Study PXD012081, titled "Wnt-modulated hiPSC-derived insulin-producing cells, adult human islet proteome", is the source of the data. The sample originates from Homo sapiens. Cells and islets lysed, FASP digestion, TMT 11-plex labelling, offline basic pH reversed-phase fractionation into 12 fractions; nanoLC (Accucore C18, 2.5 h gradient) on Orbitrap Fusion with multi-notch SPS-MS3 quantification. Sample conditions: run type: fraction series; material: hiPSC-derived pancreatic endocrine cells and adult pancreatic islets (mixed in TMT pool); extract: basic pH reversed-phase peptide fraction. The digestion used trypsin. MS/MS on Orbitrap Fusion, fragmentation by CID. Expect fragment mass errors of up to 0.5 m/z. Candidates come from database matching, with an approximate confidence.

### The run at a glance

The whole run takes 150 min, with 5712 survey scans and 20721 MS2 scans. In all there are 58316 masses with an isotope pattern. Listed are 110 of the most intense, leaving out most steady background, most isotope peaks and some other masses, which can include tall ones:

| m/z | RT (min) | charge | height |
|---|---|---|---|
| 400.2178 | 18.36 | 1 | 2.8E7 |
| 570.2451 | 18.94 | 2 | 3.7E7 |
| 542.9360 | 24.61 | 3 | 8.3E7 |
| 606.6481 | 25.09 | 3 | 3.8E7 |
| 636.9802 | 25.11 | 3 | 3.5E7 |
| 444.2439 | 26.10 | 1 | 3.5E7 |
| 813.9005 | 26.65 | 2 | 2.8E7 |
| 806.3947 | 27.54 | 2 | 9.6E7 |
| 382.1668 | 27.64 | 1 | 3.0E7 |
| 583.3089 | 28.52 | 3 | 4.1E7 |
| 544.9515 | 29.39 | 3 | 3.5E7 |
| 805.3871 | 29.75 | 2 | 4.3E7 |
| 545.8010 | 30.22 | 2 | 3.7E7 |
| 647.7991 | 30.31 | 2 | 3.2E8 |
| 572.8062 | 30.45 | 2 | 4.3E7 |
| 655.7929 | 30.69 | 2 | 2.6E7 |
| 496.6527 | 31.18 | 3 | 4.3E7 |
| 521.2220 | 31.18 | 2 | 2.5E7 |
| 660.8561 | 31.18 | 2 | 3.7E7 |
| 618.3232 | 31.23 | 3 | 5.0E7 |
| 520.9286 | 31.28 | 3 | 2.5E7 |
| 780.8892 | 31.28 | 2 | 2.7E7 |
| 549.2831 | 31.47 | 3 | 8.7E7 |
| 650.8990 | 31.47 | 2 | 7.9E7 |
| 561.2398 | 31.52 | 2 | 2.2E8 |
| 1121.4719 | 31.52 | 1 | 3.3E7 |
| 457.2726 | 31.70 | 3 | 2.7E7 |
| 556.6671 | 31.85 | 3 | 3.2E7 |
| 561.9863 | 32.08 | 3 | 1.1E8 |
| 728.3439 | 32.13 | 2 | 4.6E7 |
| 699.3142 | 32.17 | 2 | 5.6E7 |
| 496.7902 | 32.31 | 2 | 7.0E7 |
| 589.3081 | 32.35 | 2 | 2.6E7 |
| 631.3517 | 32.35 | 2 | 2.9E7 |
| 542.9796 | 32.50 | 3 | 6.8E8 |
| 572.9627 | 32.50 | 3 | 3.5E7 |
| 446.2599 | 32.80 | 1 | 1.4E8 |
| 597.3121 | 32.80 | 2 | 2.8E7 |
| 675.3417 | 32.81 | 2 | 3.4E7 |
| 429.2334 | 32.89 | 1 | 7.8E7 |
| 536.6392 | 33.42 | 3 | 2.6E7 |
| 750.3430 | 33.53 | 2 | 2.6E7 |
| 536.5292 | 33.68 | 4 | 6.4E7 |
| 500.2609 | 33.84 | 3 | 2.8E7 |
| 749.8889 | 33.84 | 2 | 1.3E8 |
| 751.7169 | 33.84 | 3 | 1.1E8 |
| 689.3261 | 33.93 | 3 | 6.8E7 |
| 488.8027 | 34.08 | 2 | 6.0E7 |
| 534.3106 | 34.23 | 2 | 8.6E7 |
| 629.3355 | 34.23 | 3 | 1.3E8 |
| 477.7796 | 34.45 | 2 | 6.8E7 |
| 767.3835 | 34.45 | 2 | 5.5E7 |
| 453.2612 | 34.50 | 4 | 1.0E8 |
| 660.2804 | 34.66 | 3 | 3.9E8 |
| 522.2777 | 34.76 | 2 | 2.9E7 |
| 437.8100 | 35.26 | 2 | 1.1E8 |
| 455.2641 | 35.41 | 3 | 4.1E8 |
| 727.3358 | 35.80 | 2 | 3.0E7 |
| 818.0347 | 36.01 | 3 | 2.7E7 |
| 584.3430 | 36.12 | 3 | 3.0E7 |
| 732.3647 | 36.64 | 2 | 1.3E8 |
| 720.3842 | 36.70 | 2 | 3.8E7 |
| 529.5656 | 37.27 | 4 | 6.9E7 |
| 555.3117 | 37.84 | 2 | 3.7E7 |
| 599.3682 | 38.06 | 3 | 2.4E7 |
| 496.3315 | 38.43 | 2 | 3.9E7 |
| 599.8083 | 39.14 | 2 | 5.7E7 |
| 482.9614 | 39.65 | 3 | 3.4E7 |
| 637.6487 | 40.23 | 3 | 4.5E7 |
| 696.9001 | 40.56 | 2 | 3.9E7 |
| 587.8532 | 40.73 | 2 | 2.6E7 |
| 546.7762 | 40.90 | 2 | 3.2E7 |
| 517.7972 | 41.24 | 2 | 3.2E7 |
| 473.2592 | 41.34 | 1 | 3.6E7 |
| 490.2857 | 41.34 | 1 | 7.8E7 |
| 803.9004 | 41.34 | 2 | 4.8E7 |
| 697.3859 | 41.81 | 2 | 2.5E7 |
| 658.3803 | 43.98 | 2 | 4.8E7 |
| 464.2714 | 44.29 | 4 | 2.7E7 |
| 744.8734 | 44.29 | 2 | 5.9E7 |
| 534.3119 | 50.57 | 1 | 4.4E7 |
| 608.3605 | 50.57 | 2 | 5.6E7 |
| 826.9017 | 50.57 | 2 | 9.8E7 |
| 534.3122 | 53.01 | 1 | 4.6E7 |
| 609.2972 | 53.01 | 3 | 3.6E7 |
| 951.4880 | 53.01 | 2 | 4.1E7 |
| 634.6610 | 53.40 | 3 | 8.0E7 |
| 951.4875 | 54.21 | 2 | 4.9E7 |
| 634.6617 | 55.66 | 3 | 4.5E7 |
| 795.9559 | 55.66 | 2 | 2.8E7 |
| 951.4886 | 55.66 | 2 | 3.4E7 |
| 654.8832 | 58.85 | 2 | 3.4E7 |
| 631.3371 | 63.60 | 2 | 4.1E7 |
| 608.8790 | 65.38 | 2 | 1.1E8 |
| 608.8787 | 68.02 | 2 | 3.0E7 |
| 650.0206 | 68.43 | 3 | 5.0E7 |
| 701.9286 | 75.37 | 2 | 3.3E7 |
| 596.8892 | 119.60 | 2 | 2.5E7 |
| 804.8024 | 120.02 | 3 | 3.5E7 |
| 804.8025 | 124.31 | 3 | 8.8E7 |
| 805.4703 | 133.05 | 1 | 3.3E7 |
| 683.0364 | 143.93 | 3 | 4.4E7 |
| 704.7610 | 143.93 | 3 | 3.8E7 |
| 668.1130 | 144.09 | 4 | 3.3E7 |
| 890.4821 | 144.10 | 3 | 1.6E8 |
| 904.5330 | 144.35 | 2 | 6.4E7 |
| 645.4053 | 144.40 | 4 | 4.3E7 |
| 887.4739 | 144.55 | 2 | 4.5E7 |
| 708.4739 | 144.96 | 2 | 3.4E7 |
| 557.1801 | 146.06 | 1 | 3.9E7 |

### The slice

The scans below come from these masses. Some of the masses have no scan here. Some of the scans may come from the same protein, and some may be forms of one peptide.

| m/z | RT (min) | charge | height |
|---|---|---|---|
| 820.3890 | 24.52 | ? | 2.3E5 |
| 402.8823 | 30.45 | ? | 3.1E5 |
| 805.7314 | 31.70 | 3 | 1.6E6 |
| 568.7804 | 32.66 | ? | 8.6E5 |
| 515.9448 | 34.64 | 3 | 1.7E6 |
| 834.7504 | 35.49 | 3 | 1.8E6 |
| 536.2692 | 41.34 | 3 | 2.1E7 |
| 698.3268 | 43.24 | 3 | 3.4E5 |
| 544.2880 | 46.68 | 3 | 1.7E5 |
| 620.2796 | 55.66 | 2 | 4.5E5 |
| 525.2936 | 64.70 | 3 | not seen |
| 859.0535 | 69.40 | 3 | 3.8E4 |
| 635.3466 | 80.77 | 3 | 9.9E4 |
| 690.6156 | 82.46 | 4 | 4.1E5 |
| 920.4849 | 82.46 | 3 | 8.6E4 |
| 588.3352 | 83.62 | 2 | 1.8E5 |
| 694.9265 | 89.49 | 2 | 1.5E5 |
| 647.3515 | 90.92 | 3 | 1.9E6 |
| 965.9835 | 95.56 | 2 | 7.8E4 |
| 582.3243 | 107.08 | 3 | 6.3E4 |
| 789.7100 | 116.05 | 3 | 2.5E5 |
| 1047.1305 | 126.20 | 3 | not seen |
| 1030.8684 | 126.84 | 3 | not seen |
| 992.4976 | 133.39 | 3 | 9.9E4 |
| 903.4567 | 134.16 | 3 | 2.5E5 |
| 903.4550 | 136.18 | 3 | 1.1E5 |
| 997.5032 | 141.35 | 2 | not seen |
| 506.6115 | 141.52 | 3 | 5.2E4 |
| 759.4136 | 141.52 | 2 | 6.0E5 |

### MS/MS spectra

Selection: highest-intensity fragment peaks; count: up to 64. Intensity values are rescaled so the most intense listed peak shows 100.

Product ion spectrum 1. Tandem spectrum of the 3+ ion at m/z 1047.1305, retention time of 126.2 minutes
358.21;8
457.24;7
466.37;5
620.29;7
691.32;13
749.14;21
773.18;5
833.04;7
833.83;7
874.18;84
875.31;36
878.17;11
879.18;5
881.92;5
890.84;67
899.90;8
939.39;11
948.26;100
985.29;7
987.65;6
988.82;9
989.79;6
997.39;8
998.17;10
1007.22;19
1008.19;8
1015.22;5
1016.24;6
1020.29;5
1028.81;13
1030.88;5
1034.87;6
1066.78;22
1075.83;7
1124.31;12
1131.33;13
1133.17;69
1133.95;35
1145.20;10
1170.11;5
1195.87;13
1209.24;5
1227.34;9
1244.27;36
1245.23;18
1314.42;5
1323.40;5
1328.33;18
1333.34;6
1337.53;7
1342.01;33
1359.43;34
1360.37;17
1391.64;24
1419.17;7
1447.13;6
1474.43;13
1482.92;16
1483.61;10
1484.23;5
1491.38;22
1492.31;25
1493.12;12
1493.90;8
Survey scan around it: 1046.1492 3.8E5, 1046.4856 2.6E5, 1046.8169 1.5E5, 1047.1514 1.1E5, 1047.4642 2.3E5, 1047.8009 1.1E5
Match: (+229.16)-QVYEEEYGSSLEDDVVGDTSGYYQR with a sodium ion in place of a proton (+21.982 Da); the site is not settled
Certainty: high, 90%
Explained peaks: y6 = 773.18; y7 = 874.18; y10 = 1145.20; y11 = 1244.27; y12 = 1359.43; y18 2+ = 985.29; y20 2+ = 1131.33; y21 2+ = 1195.87; y23 2+ = 1342.01; y24 2+ = 1391.64; b4 = 749.14; b5 = 878.17; b6 = 1007.22; b9 = 1314.42; b13 2+ = 890.84; b14 2+ = 948.26; b15 2+ = 998.17; b17 2+ = 1075.83; b18 2+ = 1133.17; b22 2+ = 1337.53; b23 2+ = 1419.17; b24 2+ = 1482.92; b8-H2O = 1209.24; b14-H2O 2+ = 939.39; b15-H2O 2+ = 988.82; b18-H2O 2+ = 1124.31; b22-H2O 2+ = 1328.33; y19 2+ or b17-H2O 2+ = 1066.78; b8 or b20 2+ = 1227.34; b24-H2O 2+ or b24-NH3 2+ = 1474.43; y7 13C = 875.31; b5 13C = 879.18; b6 13C = 1008.19; y11 13C = 1245.23; y12 13C = 1360.37

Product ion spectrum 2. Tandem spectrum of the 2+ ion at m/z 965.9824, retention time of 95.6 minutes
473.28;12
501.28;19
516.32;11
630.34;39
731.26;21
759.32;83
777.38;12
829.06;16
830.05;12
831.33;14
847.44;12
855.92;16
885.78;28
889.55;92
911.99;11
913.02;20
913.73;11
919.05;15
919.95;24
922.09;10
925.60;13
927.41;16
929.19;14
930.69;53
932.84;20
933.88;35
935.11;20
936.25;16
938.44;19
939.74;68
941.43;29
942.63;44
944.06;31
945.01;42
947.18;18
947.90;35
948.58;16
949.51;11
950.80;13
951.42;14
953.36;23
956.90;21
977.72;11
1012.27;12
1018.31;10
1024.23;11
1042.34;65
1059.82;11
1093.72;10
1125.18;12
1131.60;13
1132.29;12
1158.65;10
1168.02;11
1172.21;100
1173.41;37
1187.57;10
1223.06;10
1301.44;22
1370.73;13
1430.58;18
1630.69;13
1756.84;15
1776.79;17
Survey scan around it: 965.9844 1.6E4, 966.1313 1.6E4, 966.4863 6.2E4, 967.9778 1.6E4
Match: (+229.16)-AAEEEPGEPFEIVER
Certainty: very high, 99%
Explained peaks: y4 = 516.32; y7 = 889.55; y8 = 1018.31; y10 = 1172.21; y11 = 1301.44; y12 = 1430.58; y14 = 1630.69; b3 = 501.28; b4 = 630.34; b5 = 759.32; b8 = 1042.34; b14 = 1756.84; a3 = 473.28; a5 = 731.26; precursor-H2O 2+ = 956.90; y10 13C = 1173.41

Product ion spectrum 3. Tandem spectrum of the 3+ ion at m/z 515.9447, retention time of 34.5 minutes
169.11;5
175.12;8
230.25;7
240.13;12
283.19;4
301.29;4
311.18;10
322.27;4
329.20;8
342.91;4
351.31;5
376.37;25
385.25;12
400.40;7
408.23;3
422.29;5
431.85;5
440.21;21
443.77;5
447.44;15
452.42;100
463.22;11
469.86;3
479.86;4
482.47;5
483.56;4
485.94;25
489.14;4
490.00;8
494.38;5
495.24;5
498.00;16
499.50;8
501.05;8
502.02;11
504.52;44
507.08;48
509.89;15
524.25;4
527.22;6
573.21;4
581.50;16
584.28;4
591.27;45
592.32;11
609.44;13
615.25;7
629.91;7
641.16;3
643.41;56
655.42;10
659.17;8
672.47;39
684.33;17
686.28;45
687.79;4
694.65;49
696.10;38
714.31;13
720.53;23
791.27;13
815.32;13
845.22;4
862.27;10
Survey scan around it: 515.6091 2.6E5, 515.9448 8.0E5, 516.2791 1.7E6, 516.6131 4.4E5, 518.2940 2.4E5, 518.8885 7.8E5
Match: (+229.16)-VANEAMC(+57.02)RPIR
Certainty: very high, 99%
Explained peaks: y1 = 175.12; y3 = 385.25; y5 2+ = 351.31; y7 2+ = 452.42; y10 2+ = 609.44; b1 = 329.20; b2 = 400.40; b4 = 643.41; b5 = 714.31; b8 2+ = 581.50; b9 2+ = 629.91; b10 2+ = 686.28; y5-NH3 = 684.33; a1 = 301.29; precursor-H2O 3+ = 509.89

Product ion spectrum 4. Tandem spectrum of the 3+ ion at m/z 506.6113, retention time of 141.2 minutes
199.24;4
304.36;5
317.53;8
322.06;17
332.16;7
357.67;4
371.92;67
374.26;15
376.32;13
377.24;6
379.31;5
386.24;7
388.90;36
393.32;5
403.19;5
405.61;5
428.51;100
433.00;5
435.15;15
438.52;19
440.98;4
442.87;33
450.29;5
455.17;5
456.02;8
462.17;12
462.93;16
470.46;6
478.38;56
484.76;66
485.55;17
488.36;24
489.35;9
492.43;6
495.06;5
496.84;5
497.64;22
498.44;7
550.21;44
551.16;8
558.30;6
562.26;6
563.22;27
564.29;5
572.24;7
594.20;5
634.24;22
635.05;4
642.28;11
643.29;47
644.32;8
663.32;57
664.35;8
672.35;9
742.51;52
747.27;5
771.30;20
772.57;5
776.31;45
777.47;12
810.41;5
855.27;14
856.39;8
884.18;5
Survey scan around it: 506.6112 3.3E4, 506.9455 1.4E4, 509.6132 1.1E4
Match: (+229.16)-DINAVLIDMER
Certainty: very high, 99%
Explained peaks: y3 = 435.15; y4 = 550.21; y5 = 663.32; y5 2+ = 332.16; y6 = 776.31; y6 2+ = 388.90; y7 2+ = 438.52; b3 = 572.24; b4 = 643.29; b5 = 742.51; b5 2+ = 371.92; b6 2+ = 428.51; b7 2+ = 484.76; b10 2+ = 672.35; y4 13C = 551.16; b4 13C = 644.32; y5 13C = 664.35; y6 13C = 777.47

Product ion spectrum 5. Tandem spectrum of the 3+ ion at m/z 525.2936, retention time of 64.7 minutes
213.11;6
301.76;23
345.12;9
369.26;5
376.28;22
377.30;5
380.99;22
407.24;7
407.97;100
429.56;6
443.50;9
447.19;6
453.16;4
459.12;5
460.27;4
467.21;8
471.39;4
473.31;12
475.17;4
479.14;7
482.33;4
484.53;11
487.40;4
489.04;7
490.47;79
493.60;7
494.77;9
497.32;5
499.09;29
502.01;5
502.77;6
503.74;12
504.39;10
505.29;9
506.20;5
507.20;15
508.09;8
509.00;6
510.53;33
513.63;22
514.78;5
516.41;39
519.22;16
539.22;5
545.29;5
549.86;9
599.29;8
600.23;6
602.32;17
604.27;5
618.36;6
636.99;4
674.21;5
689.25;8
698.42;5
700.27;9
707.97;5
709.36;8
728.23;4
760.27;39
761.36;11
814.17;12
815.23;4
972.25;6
Match: (+229.16)-GSMIAAPDPEK(+229.16)
Certainty: very high, 99%
Explained peaks: y1 = 376.28; y3 = 602.32; y3 2+ = 301.76; y5 2+ = 407.97; y6 2+ = 443.50; b4 = 618.36; b5 2+ = 345.12; b6 = 760.27; b6 2+ = 380.99; y4-NH3 = 700.27; precursor-H2O 3+ = 519.22; y1 13C = 377.30; b6 13C = 761.36

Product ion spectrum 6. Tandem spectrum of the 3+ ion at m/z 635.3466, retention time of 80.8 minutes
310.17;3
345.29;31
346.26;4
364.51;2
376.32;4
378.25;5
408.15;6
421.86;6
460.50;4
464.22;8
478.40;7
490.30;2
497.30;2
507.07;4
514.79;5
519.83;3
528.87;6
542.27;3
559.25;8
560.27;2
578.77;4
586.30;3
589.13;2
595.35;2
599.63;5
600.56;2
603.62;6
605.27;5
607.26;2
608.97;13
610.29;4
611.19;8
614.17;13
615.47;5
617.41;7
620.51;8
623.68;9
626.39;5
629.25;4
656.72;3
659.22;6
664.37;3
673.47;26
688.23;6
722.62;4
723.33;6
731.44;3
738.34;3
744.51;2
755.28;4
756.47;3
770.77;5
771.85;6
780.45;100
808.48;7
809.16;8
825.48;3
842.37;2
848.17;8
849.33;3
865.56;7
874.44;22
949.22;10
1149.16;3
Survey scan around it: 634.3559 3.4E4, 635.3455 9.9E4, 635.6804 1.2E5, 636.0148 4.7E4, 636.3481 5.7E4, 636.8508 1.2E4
Match: (+229.16)-RQIQSLTC(+57.02)EVDGLR
Certainty: very high, 99%
Explained peaks: y3 = 345.29; y5 = 559.25; y6 = 688.23; y7 = 848.17; y8 = 949.22; b4 = 755.28; b5 = 842.37; b7 2+ = 528.87; b8 2+ = 608.97; b9 2+ = 673.47; b11 2+ = 780.45; b12 2+ = 809.16; b3-NH3 = 610.29; b4-NH3 = 738.34; y5 13C = 560.27; y7 13C = 849.33

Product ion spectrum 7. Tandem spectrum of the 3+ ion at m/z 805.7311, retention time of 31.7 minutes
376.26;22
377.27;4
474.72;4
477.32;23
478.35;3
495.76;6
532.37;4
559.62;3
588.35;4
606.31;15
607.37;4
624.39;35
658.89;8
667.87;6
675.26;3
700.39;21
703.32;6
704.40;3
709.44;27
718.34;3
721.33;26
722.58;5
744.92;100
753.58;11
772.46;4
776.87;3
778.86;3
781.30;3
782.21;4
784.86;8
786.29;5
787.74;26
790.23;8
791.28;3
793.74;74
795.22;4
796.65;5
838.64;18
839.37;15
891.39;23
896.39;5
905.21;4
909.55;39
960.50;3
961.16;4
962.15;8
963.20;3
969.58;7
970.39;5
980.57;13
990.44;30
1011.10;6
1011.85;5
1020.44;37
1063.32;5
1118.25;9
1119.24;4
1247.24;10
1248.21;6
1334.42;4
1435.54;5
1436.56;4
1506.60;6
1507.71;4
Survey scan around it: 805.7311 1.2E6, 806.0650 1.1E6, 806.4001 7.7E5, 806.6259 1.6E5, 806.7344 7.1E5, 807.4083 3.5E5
Match: (+229.16)-TQTDSEVQESTATSDETK(+229.16)
Certainty: very high, 99%
Explained peaks: y1 = 376.26; y2 = 477.32; y3 = 606.31; y4 = 721.33; y6 = 909.55; y7 = 980.57; b4 = 675.26; b6 = 891.39; b7 = 990.44; b9 2+ = 624.39; b10 2+ = 667.87; b11 = 1435.54; b11 2+ = 718.34; b12 = 1506.60; b17 2+ = 1020.44; y3-H2O = 588.35; y4-H2O = 703.32; b10-H2O 2+ = 658.89; b11-H2O 2+ = 709.44; b12-H2O 2+ = 744.92; b15-H2O 2+ = 896.39; b14-H2O 2+ or b14-NH3 2+ = 839.37; y1 13C = 377.27; y2 13C = 478.35; y3 13C = 607.37; y4-H2O 13C = 704.40; b11 13C = 1436.56

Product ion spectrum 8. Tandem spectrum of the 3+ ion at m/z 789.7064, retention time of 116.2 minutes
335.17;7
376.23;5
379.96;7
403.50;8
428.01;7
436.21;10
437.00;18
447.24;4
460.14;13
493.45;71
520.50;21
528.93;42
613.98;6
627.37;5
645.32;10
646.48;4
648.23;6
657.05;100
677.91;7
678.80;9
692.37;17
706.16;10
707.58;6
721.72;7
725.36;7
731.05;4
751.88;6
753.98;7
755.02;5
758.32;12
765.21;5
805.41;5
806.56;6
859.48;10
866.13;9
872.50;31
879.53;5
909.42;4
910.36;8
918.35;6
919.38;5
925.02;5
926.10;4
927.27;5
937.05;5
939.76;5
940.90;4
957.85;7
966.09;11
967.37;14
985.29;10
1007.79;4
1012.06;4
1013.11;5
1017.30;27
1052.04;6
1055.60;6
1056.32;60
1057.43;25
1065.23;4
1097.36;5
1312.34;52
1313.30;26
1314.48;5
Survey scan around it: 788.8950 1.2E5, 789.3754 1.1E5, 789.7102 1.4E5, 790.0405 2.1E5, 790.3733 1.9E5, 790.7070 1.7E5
Match: none found

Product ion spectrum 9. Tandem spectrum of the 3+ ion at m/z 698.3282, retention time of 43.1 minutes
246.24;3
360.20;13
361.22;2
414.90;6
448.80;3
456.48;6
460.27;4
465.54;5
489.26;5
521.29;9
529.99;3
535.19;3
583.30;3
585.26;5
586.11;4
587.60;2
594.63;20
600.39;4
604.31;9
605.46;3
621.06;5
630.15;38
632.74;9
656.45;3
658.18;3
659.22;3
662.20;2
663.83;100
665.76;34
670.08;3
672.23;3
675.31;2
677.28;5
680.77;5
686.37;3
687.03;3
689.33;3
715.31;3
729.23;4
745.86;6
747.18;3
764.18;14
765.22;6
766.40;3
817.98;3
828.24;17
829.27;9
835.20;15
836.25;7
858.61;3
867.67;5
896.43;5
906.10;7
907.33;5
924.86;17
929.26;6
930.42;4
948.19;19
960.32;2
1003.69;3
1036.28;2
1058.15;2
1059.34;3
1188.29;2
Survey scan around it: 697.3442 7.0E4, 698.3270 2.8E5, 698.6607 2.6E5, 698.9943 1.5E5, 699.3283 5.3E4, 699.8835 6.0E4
Match: (+229.16)-ETPTGLTEEAAC(+57.02)DEGQR
Certainty: very high, 99%
Explained peaks: y3 = 360.20; y4 = 489.26; y5 = 604.31; y6 = 764.18; y7 = 835.20; b2 = 460.27; b4 = 658.18; b5 = 715.31; b6 = 828.24; b7 = 929.26; b9 2+ = 594.63; b10 2+ = 630.15; b11 2+ = 665.76; y6-NH3 = 747.18; y3 13C = 361.22; y5 13C = 605.46; y6 13C = 765.22; b6 13C = 829.27; y7 13C = 836.25; b7 13C = 930.42

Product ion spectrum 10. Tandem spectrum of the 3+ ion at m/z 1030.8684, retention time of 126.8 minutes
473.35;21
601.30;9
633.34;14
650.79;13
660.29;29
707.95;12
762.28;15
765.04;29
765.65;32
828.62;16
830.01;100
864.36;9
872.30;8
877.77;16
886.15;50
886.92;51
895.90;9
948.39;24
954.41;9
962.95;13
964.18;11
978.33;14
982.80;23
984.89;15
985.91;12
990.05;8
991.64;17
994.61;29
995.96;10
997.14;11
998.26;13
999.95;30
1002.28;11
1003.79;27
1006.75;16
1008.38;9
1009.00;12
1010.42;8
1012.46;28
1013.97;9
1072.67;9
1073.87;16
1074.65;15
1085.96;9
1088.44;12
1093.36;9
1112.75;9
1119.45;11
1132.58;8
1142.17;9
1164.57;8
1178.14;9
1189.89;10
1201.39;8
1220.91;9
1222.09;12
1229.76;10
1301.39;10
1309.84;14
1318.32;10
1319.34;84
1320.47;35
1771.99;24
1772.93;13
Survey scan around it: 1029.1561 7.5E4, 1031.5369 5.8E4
Match: (+229.16)-IK(+229.16)ESEGVVNDELPNC(+57.02)WEC(+57.02)PK(+229.16)
Certainty: very high, 99%
Explained peaks: y2 = 473.35; y3 = 633.34; y4 = 762.28; y5 = 948.39; y8 = 1319.34; y8 2+ = 660.29; y12 2+ = 895.90; y16 2+ = 1088.44; b7 2+ = 601.30; b8 2+ = 650.79; b9 2+ = 707.95; b10 2+ = 765.65; b11 2+ = 830.01; b12 = 1771.99; b12 2+ = 886.92; b17 2+ = 1229.76; b18 2+ = 1309.84; y8 13C = 1320.47; b12 13C = 1772.93

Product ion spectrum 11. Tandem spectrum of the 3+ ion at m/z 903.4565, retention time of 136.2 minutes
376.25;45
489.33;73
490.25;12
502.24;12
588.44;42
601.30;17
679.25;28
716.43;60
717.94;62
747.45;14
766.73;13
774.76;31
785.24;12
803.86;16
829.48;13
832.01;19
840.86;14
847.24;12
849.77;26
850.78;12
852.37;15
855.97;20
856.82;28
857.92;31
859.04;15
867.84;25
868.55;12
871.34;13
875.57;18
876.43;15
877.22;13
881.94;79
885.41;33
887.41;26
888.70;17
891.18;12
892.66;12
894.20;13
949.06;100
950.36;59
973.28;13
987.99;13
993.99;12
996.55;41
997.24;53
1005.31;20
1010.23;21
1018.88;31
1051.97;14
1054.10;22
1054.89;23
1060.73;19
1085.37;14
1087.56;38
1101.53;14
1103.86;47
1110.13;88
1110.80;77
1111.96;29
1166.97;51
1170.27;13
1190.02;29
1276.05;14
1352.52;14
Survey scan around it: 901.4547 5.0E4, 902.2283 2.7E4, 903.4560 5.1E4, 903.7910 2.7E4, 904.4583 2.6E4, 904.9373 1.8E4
Match: TSDVVVAGEFDQGSDEENIQVLK(+229.16)
Certainty: high, 90%
Explained peaks: y1 = 376.25; y2 = 489.33; y3 = 588.44; y4 = 716.43; y5 = 829.48; y13 2+ = 852.37; y16 2+ = 1018.88; y17 2+ = 1054.89; y18 2+ = 1103.86; b5 = 502.24; b6 = 601.30; b10 = 1005.31; b19 2+ = 997.24; b21 2+ = 1110.80; b22 2+ = 1166.97; b19-H2O 2+ = 987.99; b20-H2O 2+ = 1051.97; b21-H2O 2+ = 1101.53; y2 13C = 490.25

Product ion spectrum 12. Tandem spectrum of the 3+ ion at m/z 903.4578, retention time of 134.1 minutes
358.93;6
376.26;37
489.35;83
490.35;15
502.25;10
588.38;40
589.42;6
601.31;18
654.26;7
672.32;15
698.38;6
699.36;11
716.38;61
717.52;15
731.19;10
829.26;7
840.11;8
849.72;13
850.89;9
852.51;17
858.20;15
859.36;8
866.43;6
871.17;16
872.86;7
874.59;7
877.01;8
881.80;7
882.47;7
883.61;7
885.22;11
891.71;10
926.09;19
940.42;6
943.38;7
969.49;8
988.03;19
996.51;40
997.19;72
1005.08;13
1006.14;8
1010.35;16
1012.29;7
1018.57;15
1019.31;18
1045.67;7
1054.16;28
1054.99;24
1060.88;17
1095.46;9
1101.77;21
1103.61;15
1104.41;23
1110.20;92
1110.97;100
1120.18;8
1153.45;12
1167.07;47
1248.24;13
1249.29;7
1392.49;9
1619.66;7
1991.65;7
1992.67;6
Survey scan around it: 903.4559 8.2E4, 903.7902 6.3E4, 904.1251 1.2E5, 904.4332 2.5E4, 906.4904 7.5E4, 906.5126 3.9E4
The same precursor as scan 11, but 2 min earlier. Shared peaks include that scan's b21 2+, b22 2+, y1, y2, y3, y4, y13 2+ and y16 2+.
Match: TSDVVVAGEFDQGSDEENIQVLK(+229.16)
Certainty: very high, 99%
Explained peaks: y1 = 376.26; y2 = 489.35; y3 = 588.38; y4 = 716.38; y4 2+ = 358.93; y11 2+ = 731.19; y13 2+ = 852.51; y14 2+ = 926.09; y16 2+ = 1019.31; y18 2+ = 1104.41; y19 2+ = 1153.45; b5 = 502.25; b6 = 601.31; b7 = 672.32; b14 = 1392.49; b17 2+ = 883.61; b18 2+ = 940.42; b19 2+ = 997.19; b20 2+ = 1060.88; b21 2+ = 1110.97; b22 2+ = 1167.07; y4-H2O = 698.38; y4-NH3 = 699.36; y17-H2O 2+ = 1045.67; b7-H2O = 654.26; b16-NH3 = 1619.66; b17-H2O 2+ = 874.59; b19-H2O 2+ = 988.03; b21-H2O 2+ = 1101.77; y18-NH3 2+ or y18-H2O 2+ = 1095.46; y2 13C = 490.35; y3 13C = 589.42; y4 13C = 717.52

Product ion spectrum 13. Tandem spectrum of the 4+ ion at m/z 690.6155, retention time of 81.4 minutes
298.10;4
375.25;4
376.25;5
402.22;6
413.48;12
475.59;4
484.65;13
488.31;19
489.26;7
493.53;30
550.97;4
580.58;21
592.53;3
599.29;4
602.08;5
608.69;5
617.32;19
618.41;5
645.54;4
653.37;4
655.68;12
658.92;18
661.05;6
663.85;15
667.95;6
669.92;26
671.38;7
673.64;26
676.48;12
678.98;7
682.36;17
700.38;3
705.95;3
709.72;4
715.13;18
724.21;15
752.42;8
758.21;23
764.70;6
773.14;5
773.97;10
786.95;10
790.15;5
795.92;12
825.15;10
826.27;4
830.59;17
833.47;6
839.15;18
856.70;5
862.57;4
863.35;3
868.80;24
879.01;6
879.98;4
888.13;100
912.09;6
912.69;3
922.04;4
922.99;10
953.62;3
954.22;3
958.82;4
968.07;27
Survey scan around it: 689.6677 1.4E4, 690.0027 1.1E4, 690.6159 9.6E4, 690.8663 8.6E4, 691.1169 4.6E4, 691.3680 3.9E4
Match: (+229.16)-GDSLSLK(+229.16)GETVNDC(+57.02)HAEIISR
Certainty: very high, 99%
Explained peaks: y3 = 375.25; y4 = 488.31; y5 = 617.32; y7 2+ = 413.48; y8 2+ = 493.53; y19 3+ = 786.95; b2 = 402.22; b7 2+ = 580.58; b9 2+ = 673.64; b10 2+ = 724.21; b12 2+ = 830.59; b13 2+ = 888.13; b14 2+ = 968.07; b18 3+ = 795.92; b10-H2O 2+ or b16 3+ = 715.13; b17 3+ or y18 3+ = 758.21; y5 13C = 618.41

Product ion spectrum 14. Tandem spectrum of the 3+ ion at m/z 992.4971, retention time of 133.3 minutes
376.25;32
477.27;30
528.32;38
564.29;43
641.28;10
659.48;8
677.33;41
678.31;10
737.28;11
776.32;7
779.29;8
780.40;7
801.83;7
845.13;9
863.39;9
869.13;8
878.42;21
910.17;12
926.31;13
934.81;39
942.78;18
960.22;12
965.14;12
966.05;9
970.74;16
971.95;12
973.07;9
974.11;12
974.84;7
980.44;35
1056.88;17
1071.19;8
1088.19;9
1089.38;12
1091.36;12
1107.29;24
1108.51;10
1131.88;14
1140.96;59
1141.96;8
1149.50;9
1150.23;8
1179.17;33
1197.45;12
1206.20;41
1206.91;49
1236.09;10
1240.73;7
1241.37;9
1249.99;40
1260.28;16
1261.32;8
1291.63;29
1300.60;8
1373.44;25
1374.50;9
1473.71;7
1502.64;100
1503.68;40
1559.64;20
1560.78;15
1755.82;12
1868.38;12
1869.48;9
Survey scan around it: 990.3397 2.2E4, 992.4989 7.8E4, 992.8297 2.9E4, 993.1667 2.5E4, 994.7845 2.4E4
Match: (+229.16)-NEENEQDGDLEGPVIDESVLSTK(+229.16)
Certainty: very high, 99%
Explained peaks: y1 = 376.25; y2 = 477.27; y3 = 564.29; y4 = 677.33; y5 = 776.32; y6 = 863.39; y12 = 1473.71; y12 2+ = 737.28; y13 2+ = 801.83; b10 = 1373.44; b11 = 1502.64; b12 = 1559.64; b14 = 1755.82; b14 2+ = 878.42; b15 2+ = 934.81; b17 2+ = 1056.88; b19 2+ = 1150.23; b20 2+ = 1206.91; b21 2+ = 1249.99; b22 2+ = 1300.60; y4-H2O = 659.48; b18-H2O 2+ = 1091.36; b19-H2O 2+ = 1140.96; b20-H2O 2+ = 1197.45; b22-H2O 2+ = 1291.63; y4 13C = 678.31; b10 13C = 1374.50; b11 13C = 1503.68; b12 13C = 1560.78

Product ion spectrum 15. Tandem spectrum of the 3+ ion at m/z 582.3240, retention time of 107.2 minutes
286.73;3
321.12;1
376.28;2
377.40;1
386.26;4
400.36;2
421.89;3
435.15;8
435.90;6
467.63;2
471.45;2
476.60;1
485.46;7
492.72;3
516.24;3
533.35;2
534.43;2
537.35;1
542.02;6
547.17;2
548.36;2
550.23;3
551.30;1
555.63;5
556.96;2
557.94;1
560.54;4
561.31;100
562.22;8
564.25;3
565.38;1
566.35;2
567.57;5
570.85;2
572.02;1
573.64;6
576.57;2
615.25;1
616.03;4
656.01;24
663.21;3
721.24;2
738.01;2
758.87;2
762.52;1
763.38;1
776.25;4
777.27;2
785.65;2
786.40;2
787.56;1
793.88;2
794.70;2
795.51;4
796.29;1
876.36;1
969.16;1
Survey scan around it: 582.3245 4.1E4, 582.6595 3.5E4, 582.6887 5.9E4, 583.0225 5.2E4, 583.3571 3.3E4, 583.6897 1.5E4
Relative to scan 4, this peptide measures about 227.14 Da heavier. Shared peaks include that scan's y3, y4, y5 and y6. Moved by the same mass, divided by the ion's charge: that scan's b5 2+ to 485.46 (b7 2+ here), b6 2+ to 542.02 (b8 2+ here).
Match: (+229.16)-ARDINAVLIDMER
Certainty: very high, 99%
Explained peaks: y3 = 435.15; y4 = 550.23; y5 = 663.21; y6 = 776.25; b5 2+ = 400.36; b6 2+ = 435.90; b7 2+ = 485.46; b8 2+ = 542.02; b10 2+ = 656.01; y4 13C = 551.30; y6 13C = 777.27

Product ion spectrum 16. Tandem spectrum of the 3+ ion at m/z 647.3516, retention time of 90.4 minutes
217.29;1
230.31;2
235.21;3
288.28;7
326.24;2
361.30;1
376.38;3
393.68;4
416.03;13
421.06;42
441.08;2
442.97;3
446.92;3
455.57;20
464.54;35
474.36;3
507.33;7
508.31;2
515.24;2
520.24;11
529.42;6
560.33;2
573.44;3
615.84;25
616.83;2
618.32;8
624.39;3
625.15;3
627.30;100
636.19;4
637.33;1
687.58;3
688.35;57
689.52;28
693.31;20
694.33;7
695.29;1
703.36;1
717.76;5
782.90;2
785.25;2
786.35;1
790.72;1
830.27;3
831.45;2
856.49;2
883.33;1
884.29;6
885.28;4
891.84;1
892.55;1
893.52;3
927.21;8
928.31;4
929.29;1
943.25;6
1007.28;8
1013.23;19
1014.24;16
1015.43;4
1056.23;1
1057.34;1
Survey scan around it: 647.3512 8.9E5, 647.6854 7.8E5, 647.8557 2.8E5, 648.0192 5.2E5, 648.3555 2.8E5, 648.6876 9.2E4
Match: (+229.16)-MIVDPVEPHGEMK(+229.16)
Certainty: very high, 99%
Explained peaks: y3 = 636.19; y4 = 693.31; y5 = 830.27; y5 2+ = 416.03; y6 = 927.21; y6 2+ = 464.54; y9 2+ = 627.30; b4 = 688.35; b6 = 884.29; b7 = 1013.23; b9 2+ = 624.39; y6-NH3 2+ or y6-H2O 2+ = 455.57; y7-NH3 2+ or y7-H2O 2+ = 520.24; y3 13C = 637.33; b4 13C = 689.52; y4 13C = 694.33; y5 13C = 831.45; b6 13C = 885.28; y6 13C = 928.31; b7 13C = 1014.24

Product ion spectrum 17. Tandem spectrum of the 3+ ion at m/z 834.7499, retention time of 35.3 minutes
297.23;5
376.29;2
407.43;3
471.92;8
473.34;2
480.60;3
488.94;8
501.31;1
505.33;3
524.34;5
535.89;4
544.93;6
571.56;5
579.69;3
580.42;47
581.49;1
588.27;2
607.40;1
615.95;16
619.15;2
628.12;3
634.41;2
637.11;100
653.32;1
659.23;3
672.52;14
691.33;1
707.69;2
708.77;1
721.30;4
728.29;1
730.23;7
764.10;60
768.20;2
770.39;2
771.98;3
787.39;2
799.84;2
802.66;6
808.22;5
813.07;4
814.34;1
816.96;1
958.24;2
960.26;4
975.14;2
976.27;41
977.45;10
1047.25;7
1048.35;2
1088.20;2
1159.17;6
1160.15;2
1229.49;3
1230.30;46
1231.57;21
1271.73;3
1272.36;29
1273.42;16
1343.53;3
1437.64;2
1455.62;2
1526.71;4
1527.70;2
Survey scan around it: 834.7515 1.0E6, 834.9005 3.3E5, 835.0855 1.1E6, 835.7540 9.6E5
Match: (+229.16)-GEGDAATEQAAPQAPASSEEK(+229.16)
Certainty: very high, 99%
Explained peaks: y4 = 721.30; y5 = 808.22; y7 = 976.27; y7 2+ = 488.94; y8 = 1047.25; y8 2+ = 524.34; y10 = 1272.36; y10 2+ = 637.11; y11 = 1343.53; y11 2+ = 672.52; y13 2+ = 771.98; b5 = 659.23; b6 = 730.23; b8 = 960.26; b10 = 1159.17; b10 2+ = 580.42; b11 = 1230.30; b11 2+ = 615.95; b14 = 1526.71; b14 2+ = 764.10; b7-H2O = 813.07; y7 13C = 977.45; y8 13C = 1048.35; b10 13C = 1160.15; y10 13C = 1273.42; b14 13C = 1527.70

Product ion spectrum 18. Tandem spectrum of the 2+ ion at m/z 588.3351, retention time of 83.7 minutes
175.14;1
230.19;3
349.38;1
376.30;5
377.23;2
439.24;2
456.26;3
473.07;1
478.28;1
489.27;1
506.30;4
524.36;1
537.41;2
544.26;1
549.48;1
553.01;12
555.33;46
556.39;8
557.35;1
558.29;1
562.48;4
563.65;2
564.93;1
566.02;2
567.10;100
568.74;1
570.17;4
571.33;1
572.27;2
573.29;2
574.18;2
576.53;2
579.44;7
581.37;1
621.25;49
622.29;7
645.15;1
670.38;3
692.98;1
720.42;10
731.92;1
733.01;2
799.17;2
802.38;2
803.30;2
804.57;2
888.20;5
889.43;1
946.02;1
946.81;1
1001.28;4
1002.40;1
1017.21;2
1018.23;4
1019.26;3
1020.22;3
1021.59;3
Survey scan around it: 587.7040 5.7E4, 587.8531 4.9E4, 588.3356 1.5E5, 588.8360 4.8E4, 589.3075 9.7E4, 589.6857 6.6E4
Match: (+229.16)-FEDVPALR
Certainty: very high, 99%
Explained peaks: y4 = 456.26; y5 = 555.33; y6 = 670.38; b1 = 377.23; b2 = 506.30; b3 = 621.25; b4 = 720.42; precursor-H2O 2+ = 579.44; y5 13C = 556.39; b3 13C = 622.29

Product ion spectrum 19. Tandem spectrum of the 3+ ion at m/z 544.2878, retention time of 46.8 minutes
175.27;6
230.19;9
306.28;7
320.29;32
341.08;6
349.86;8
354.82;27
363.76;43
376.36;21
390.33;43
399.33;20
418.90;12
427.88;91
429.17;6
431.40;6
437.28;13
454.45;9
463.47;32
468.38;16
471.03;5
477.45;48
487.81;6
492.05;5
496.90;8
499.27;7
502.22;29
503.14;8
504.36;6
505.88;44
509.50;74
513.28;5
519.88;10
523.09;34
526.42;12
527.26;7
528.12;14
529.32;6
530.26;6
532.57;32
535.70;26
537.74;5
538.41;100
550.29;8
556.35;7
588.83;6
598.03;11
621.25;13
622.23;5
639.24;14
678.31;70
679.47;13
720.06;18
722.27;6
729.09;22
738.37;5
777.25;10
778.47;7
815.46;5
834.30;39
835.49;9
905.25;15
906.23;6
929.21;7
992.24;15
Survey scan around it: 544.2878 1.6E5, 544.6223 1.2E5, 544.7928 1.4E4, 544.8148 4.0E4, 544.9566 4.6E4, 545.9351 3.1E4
Match: (+229.16)-NSAHSAGVGAIFDR
Certainty: very high, 99%
Explained peaks: y4 = 550.29; y5 = 621.25; y6 = 678.31; y7 = 777.25; y8 = 834.30; y9 = 905.25; b3 = 502.22; b4 = 639.24; b4 2+ = 320.29; b5 2+ = 363.76; b6 2+ = 399.33; b7 2+ = 427.88; b8 2+ = 477.45; b9 2+ = 505.88; b11 2+ = 598.03; b13 2+ = 729.09; y10-H2O 2+ = 487.81; y11-H2O 2+ = 556.35; b8-H2O 2+ = 468.38; b11-H2O 2+ = 588.83; y10 2+ or b9-H2O 2+ = 496.90; precursor-H2O 3+ = 538.41; b3 13C = 503.14; y6 13C = 679.47; y8 13C = 835.49; y9 13C = 906.23

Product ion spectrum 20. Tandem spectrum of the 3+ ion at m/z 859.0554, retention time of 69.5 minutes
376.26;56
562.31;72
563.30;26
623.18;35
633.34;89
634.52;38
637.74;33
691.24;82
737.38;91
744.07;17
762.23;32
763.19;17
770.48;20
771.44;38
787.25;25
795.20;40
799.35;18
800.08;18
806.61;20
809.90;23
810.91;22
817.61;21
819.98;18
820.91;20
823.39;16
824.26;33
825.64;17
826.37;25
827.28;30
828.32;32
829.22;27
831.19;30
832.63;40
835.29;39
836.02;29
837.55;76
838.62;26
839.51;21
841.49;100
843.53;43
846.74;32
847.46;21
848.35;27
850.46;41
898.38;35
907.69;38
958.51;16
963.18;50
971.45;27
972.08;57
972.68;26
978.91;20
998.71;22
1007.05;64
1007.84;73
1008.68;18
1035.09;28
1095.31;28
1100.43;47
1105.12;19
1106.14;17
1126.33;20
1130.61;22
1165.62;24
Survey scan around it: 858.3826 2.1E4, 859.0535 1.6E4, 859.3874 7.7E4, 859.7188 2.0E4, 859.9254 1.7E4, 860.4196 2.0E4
Match: (+229.16)-MHTSTGGGFC(+57.02)DC(+57.02)GDTEAWK(+229.16)
Certainty: very high, 99%
Explained peaks: y1 = 376.26; y2 = 562.31; y3 = 633.34; y4 = 762.23; b5 = 787.25; b8 = 958.51; b11 2+ = 691.24; b13 2+ = 799.35; b15 2+ = 907.69; b16 2+ = 972.08; b17 2+ = 1007.84; b18 2+ = 1100.43; b6-H2O = 826.37; y2 13C = 563.30; y3 13C = 634.52; y4 13C = 763.19

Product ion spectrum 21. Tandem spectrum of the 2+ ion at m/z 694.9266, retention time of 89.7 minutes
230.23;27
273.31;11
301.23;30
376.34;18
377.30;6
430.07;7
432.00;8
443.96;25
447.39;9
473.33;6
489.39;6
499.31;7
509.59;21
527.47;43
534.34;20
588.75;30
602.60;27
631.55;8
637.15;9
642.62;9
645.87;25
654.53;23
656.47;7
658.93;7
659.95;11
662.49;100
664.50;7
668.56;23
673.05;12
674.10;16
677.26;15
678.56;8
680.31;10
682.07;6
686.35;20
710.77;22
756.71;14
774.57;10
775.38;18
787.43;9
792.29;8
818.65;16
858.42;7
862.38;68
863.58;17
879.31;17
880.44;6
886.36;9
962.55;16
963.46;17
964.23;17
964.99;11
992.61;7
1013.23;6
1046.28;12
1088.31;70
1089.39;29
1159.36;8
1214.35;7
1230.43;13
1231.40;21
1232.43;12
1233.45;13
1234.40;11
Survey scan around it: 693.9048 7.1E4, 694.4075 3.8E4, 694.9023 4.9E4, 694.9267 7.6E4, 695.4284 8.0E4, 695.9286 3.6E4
Match: (+229.16)-APEPPPALIVR
Certainty: very low, 25%
Explained peaks: y6 = 668.56; y8 = 862.38; y8 2+ = 432.00; y10 = 1088.31; b1 = 301.23; b3 = 527.47; b6 = 818.65; a1 = 273.31; a3 = 499.31; y10 13C = 1089.39

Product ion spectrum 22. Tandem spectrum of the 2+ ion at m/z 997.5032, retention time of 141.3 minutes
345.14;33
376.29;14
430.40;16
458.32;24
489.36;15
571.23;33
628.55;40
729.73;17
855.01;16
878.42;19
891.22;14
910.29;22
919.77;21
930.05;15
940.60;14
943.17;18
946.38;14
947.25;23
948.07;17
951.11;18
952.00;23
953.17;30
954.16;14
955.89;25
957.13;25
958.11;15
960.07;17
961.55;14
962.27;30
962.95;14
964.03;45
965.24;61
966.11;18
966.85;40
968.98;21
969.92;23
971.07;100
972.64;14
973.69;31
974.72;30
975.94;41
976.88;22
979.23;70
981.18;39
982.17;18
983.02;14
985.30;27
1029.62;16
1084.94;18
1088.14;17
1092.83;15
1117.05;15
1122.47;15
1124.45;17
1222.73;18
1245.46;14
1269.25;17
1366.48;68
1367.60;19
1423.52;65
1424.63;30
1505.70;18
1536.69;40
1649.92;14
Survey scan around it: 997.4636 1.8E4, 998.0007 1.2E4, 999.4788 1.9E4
Match: (+229.16)-DILGPPMYEMEVSQR
Certainty: very high, 99%
Explained peaks: y4 = 489.36; y7 = 878.42; y10 = 1269.25; y11 = 1366.48; y12 = 1423.52; y13 = 1536.69; y14 = 1649.92; b1 = 345.14; b2 = 458.32; b3 = 571.23; b4 = 628.55; b9 = 1245.46; b11 = 1505.70; a2 = 430.40; y11 13C = 1367.60; y12 13C = 1424.63

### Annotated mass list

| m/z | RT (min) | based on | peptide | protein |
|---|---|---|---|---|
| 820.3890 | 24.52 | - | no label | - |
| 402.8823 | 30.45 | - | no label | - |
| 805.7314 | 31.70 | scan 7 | (+229.16)-TQTDSEVQESTATSDETK(+229.16) | ANK2 |
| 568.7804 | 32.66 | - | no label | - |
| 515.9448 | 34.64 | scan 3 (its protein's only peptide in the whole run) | (+229.16)-VANEAMC(+57.02)RPIR | OPLAH (rests on one peptide) |
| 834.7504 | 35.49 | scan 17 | (+229.16)-GEGDAATEQAAPQAPASSEEK(+229.16) | GAP43 |
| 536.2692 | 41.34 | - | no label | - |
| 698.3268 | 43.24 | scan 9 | (+229.16)-ETPTGLTEEAAC(+57.02)DEGQR | ANK2 |
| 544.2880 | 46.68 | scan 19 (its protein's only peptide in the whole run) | (+229.16)-NSAHSAGVGAIFDR | RXRA (or a close relative) (rests on one peptide) |
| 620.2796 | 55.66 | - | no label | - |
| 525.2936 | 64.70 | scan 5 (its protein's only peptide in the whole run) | (+229.16)-GSMIAAPDPEK(+229.16) | MAN2C1 (rests on one peptide) |
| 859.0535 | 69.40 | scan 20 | (+229.16)-MHTSTGGGFC(+57.02)DC(+57.02)GDTEAWK(+229.16) | UBR1 |
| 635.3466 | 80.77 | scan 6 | (+229.16)-RQIQSLTC(+57.02)EVDGLR | PRPH |
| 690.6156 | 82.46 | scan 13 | (+229.16)-GDSLSLK(+229.16)GETVNDC(+57.02)HAEIISR | ADAR |
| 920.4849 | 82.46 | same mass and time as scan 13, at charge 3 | (+229.16)-GDSLSLK(+229.16)GETVNDC(+57.02)HAEIISR | ADAR |
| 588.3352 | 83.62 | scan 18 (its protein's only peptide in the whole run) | (+229.16)-FEDVPALR | AIRIM (rests on one peptide) |
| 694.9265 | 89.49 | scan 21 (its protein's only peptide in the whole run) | (+229.16)-APEPPPALIVR (only a guess) | YTHDC2, if the peptide is right (rests on one peptide) |
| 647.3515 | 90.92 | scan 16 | (+229.16)-MIVDPVEPHGEMK(+229.16) | TRIM28 |
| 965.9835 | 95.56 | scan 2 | (+229.16)-AAEEEPGEPFEIVER | ANK2 |
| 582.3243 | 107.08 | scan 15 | (+229.16)-ARDINAVLIDMER | ADAR |
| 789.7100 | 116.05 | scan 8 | no label | - |
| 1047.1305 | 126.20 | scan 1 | (+229.16)-QVYEEEYGSSLEDDVVGDTSGYYQR with a sodium ion in place of a proton (+21.982 Da); the site is not settled | ANXA5 |
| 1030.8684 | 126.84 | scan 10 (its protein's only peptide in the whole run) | (+229.16)-IK(+229.16)ESEGVVNDELPNC(+57.02)WEC(+57.02)PK(+229.16) | KDM2B (rests on one peptide) |
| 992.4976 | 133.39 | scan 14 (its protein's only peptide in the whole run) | (+229.16)-NEENEQDGDLEGPVIDESVLSTK(+229.16) | TUT7 (rests on one peptide) |
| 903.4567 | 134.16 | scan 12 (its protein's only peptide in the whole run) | TSDVVVAGEFDQGSDEENIQVLK(+229.16) | CTRB2 (or a close relative) (rests on one peptide) |
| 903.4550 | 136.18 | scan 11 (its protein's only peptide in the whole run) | TSDVVVAGEFDQGSDEENIQVLK(+229.16) | CTRB2 (or a close relative) (rests on one peptide) |
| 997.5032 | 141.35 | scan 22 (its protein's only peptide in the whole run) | (+229.16)-DILGPPMYEMEVSQR | LONP2 (rests on one peptide) |
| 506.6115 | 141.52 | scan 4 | (+229.16)-DINAVLIDMER | ADAR |
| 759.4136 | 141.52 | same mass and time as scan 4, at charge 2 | (+229.16)-DINAVLIDMER | ADAR |

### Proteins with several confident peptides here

- Scans 2, 7 and 9: 3 peptides of Ankyrin-2 (ANK2, Q01484). These scans cover residues 1540-1554, 2338-2354 and 2363-2380 of its 3957 residues.
- Scans 4, 13 and 15: 3 peptides of Double-stranded RNA-specific adenosine deaminase (ADAR, P55265). These scans cover residues 327-339 and 896-916 of its 1226 residues.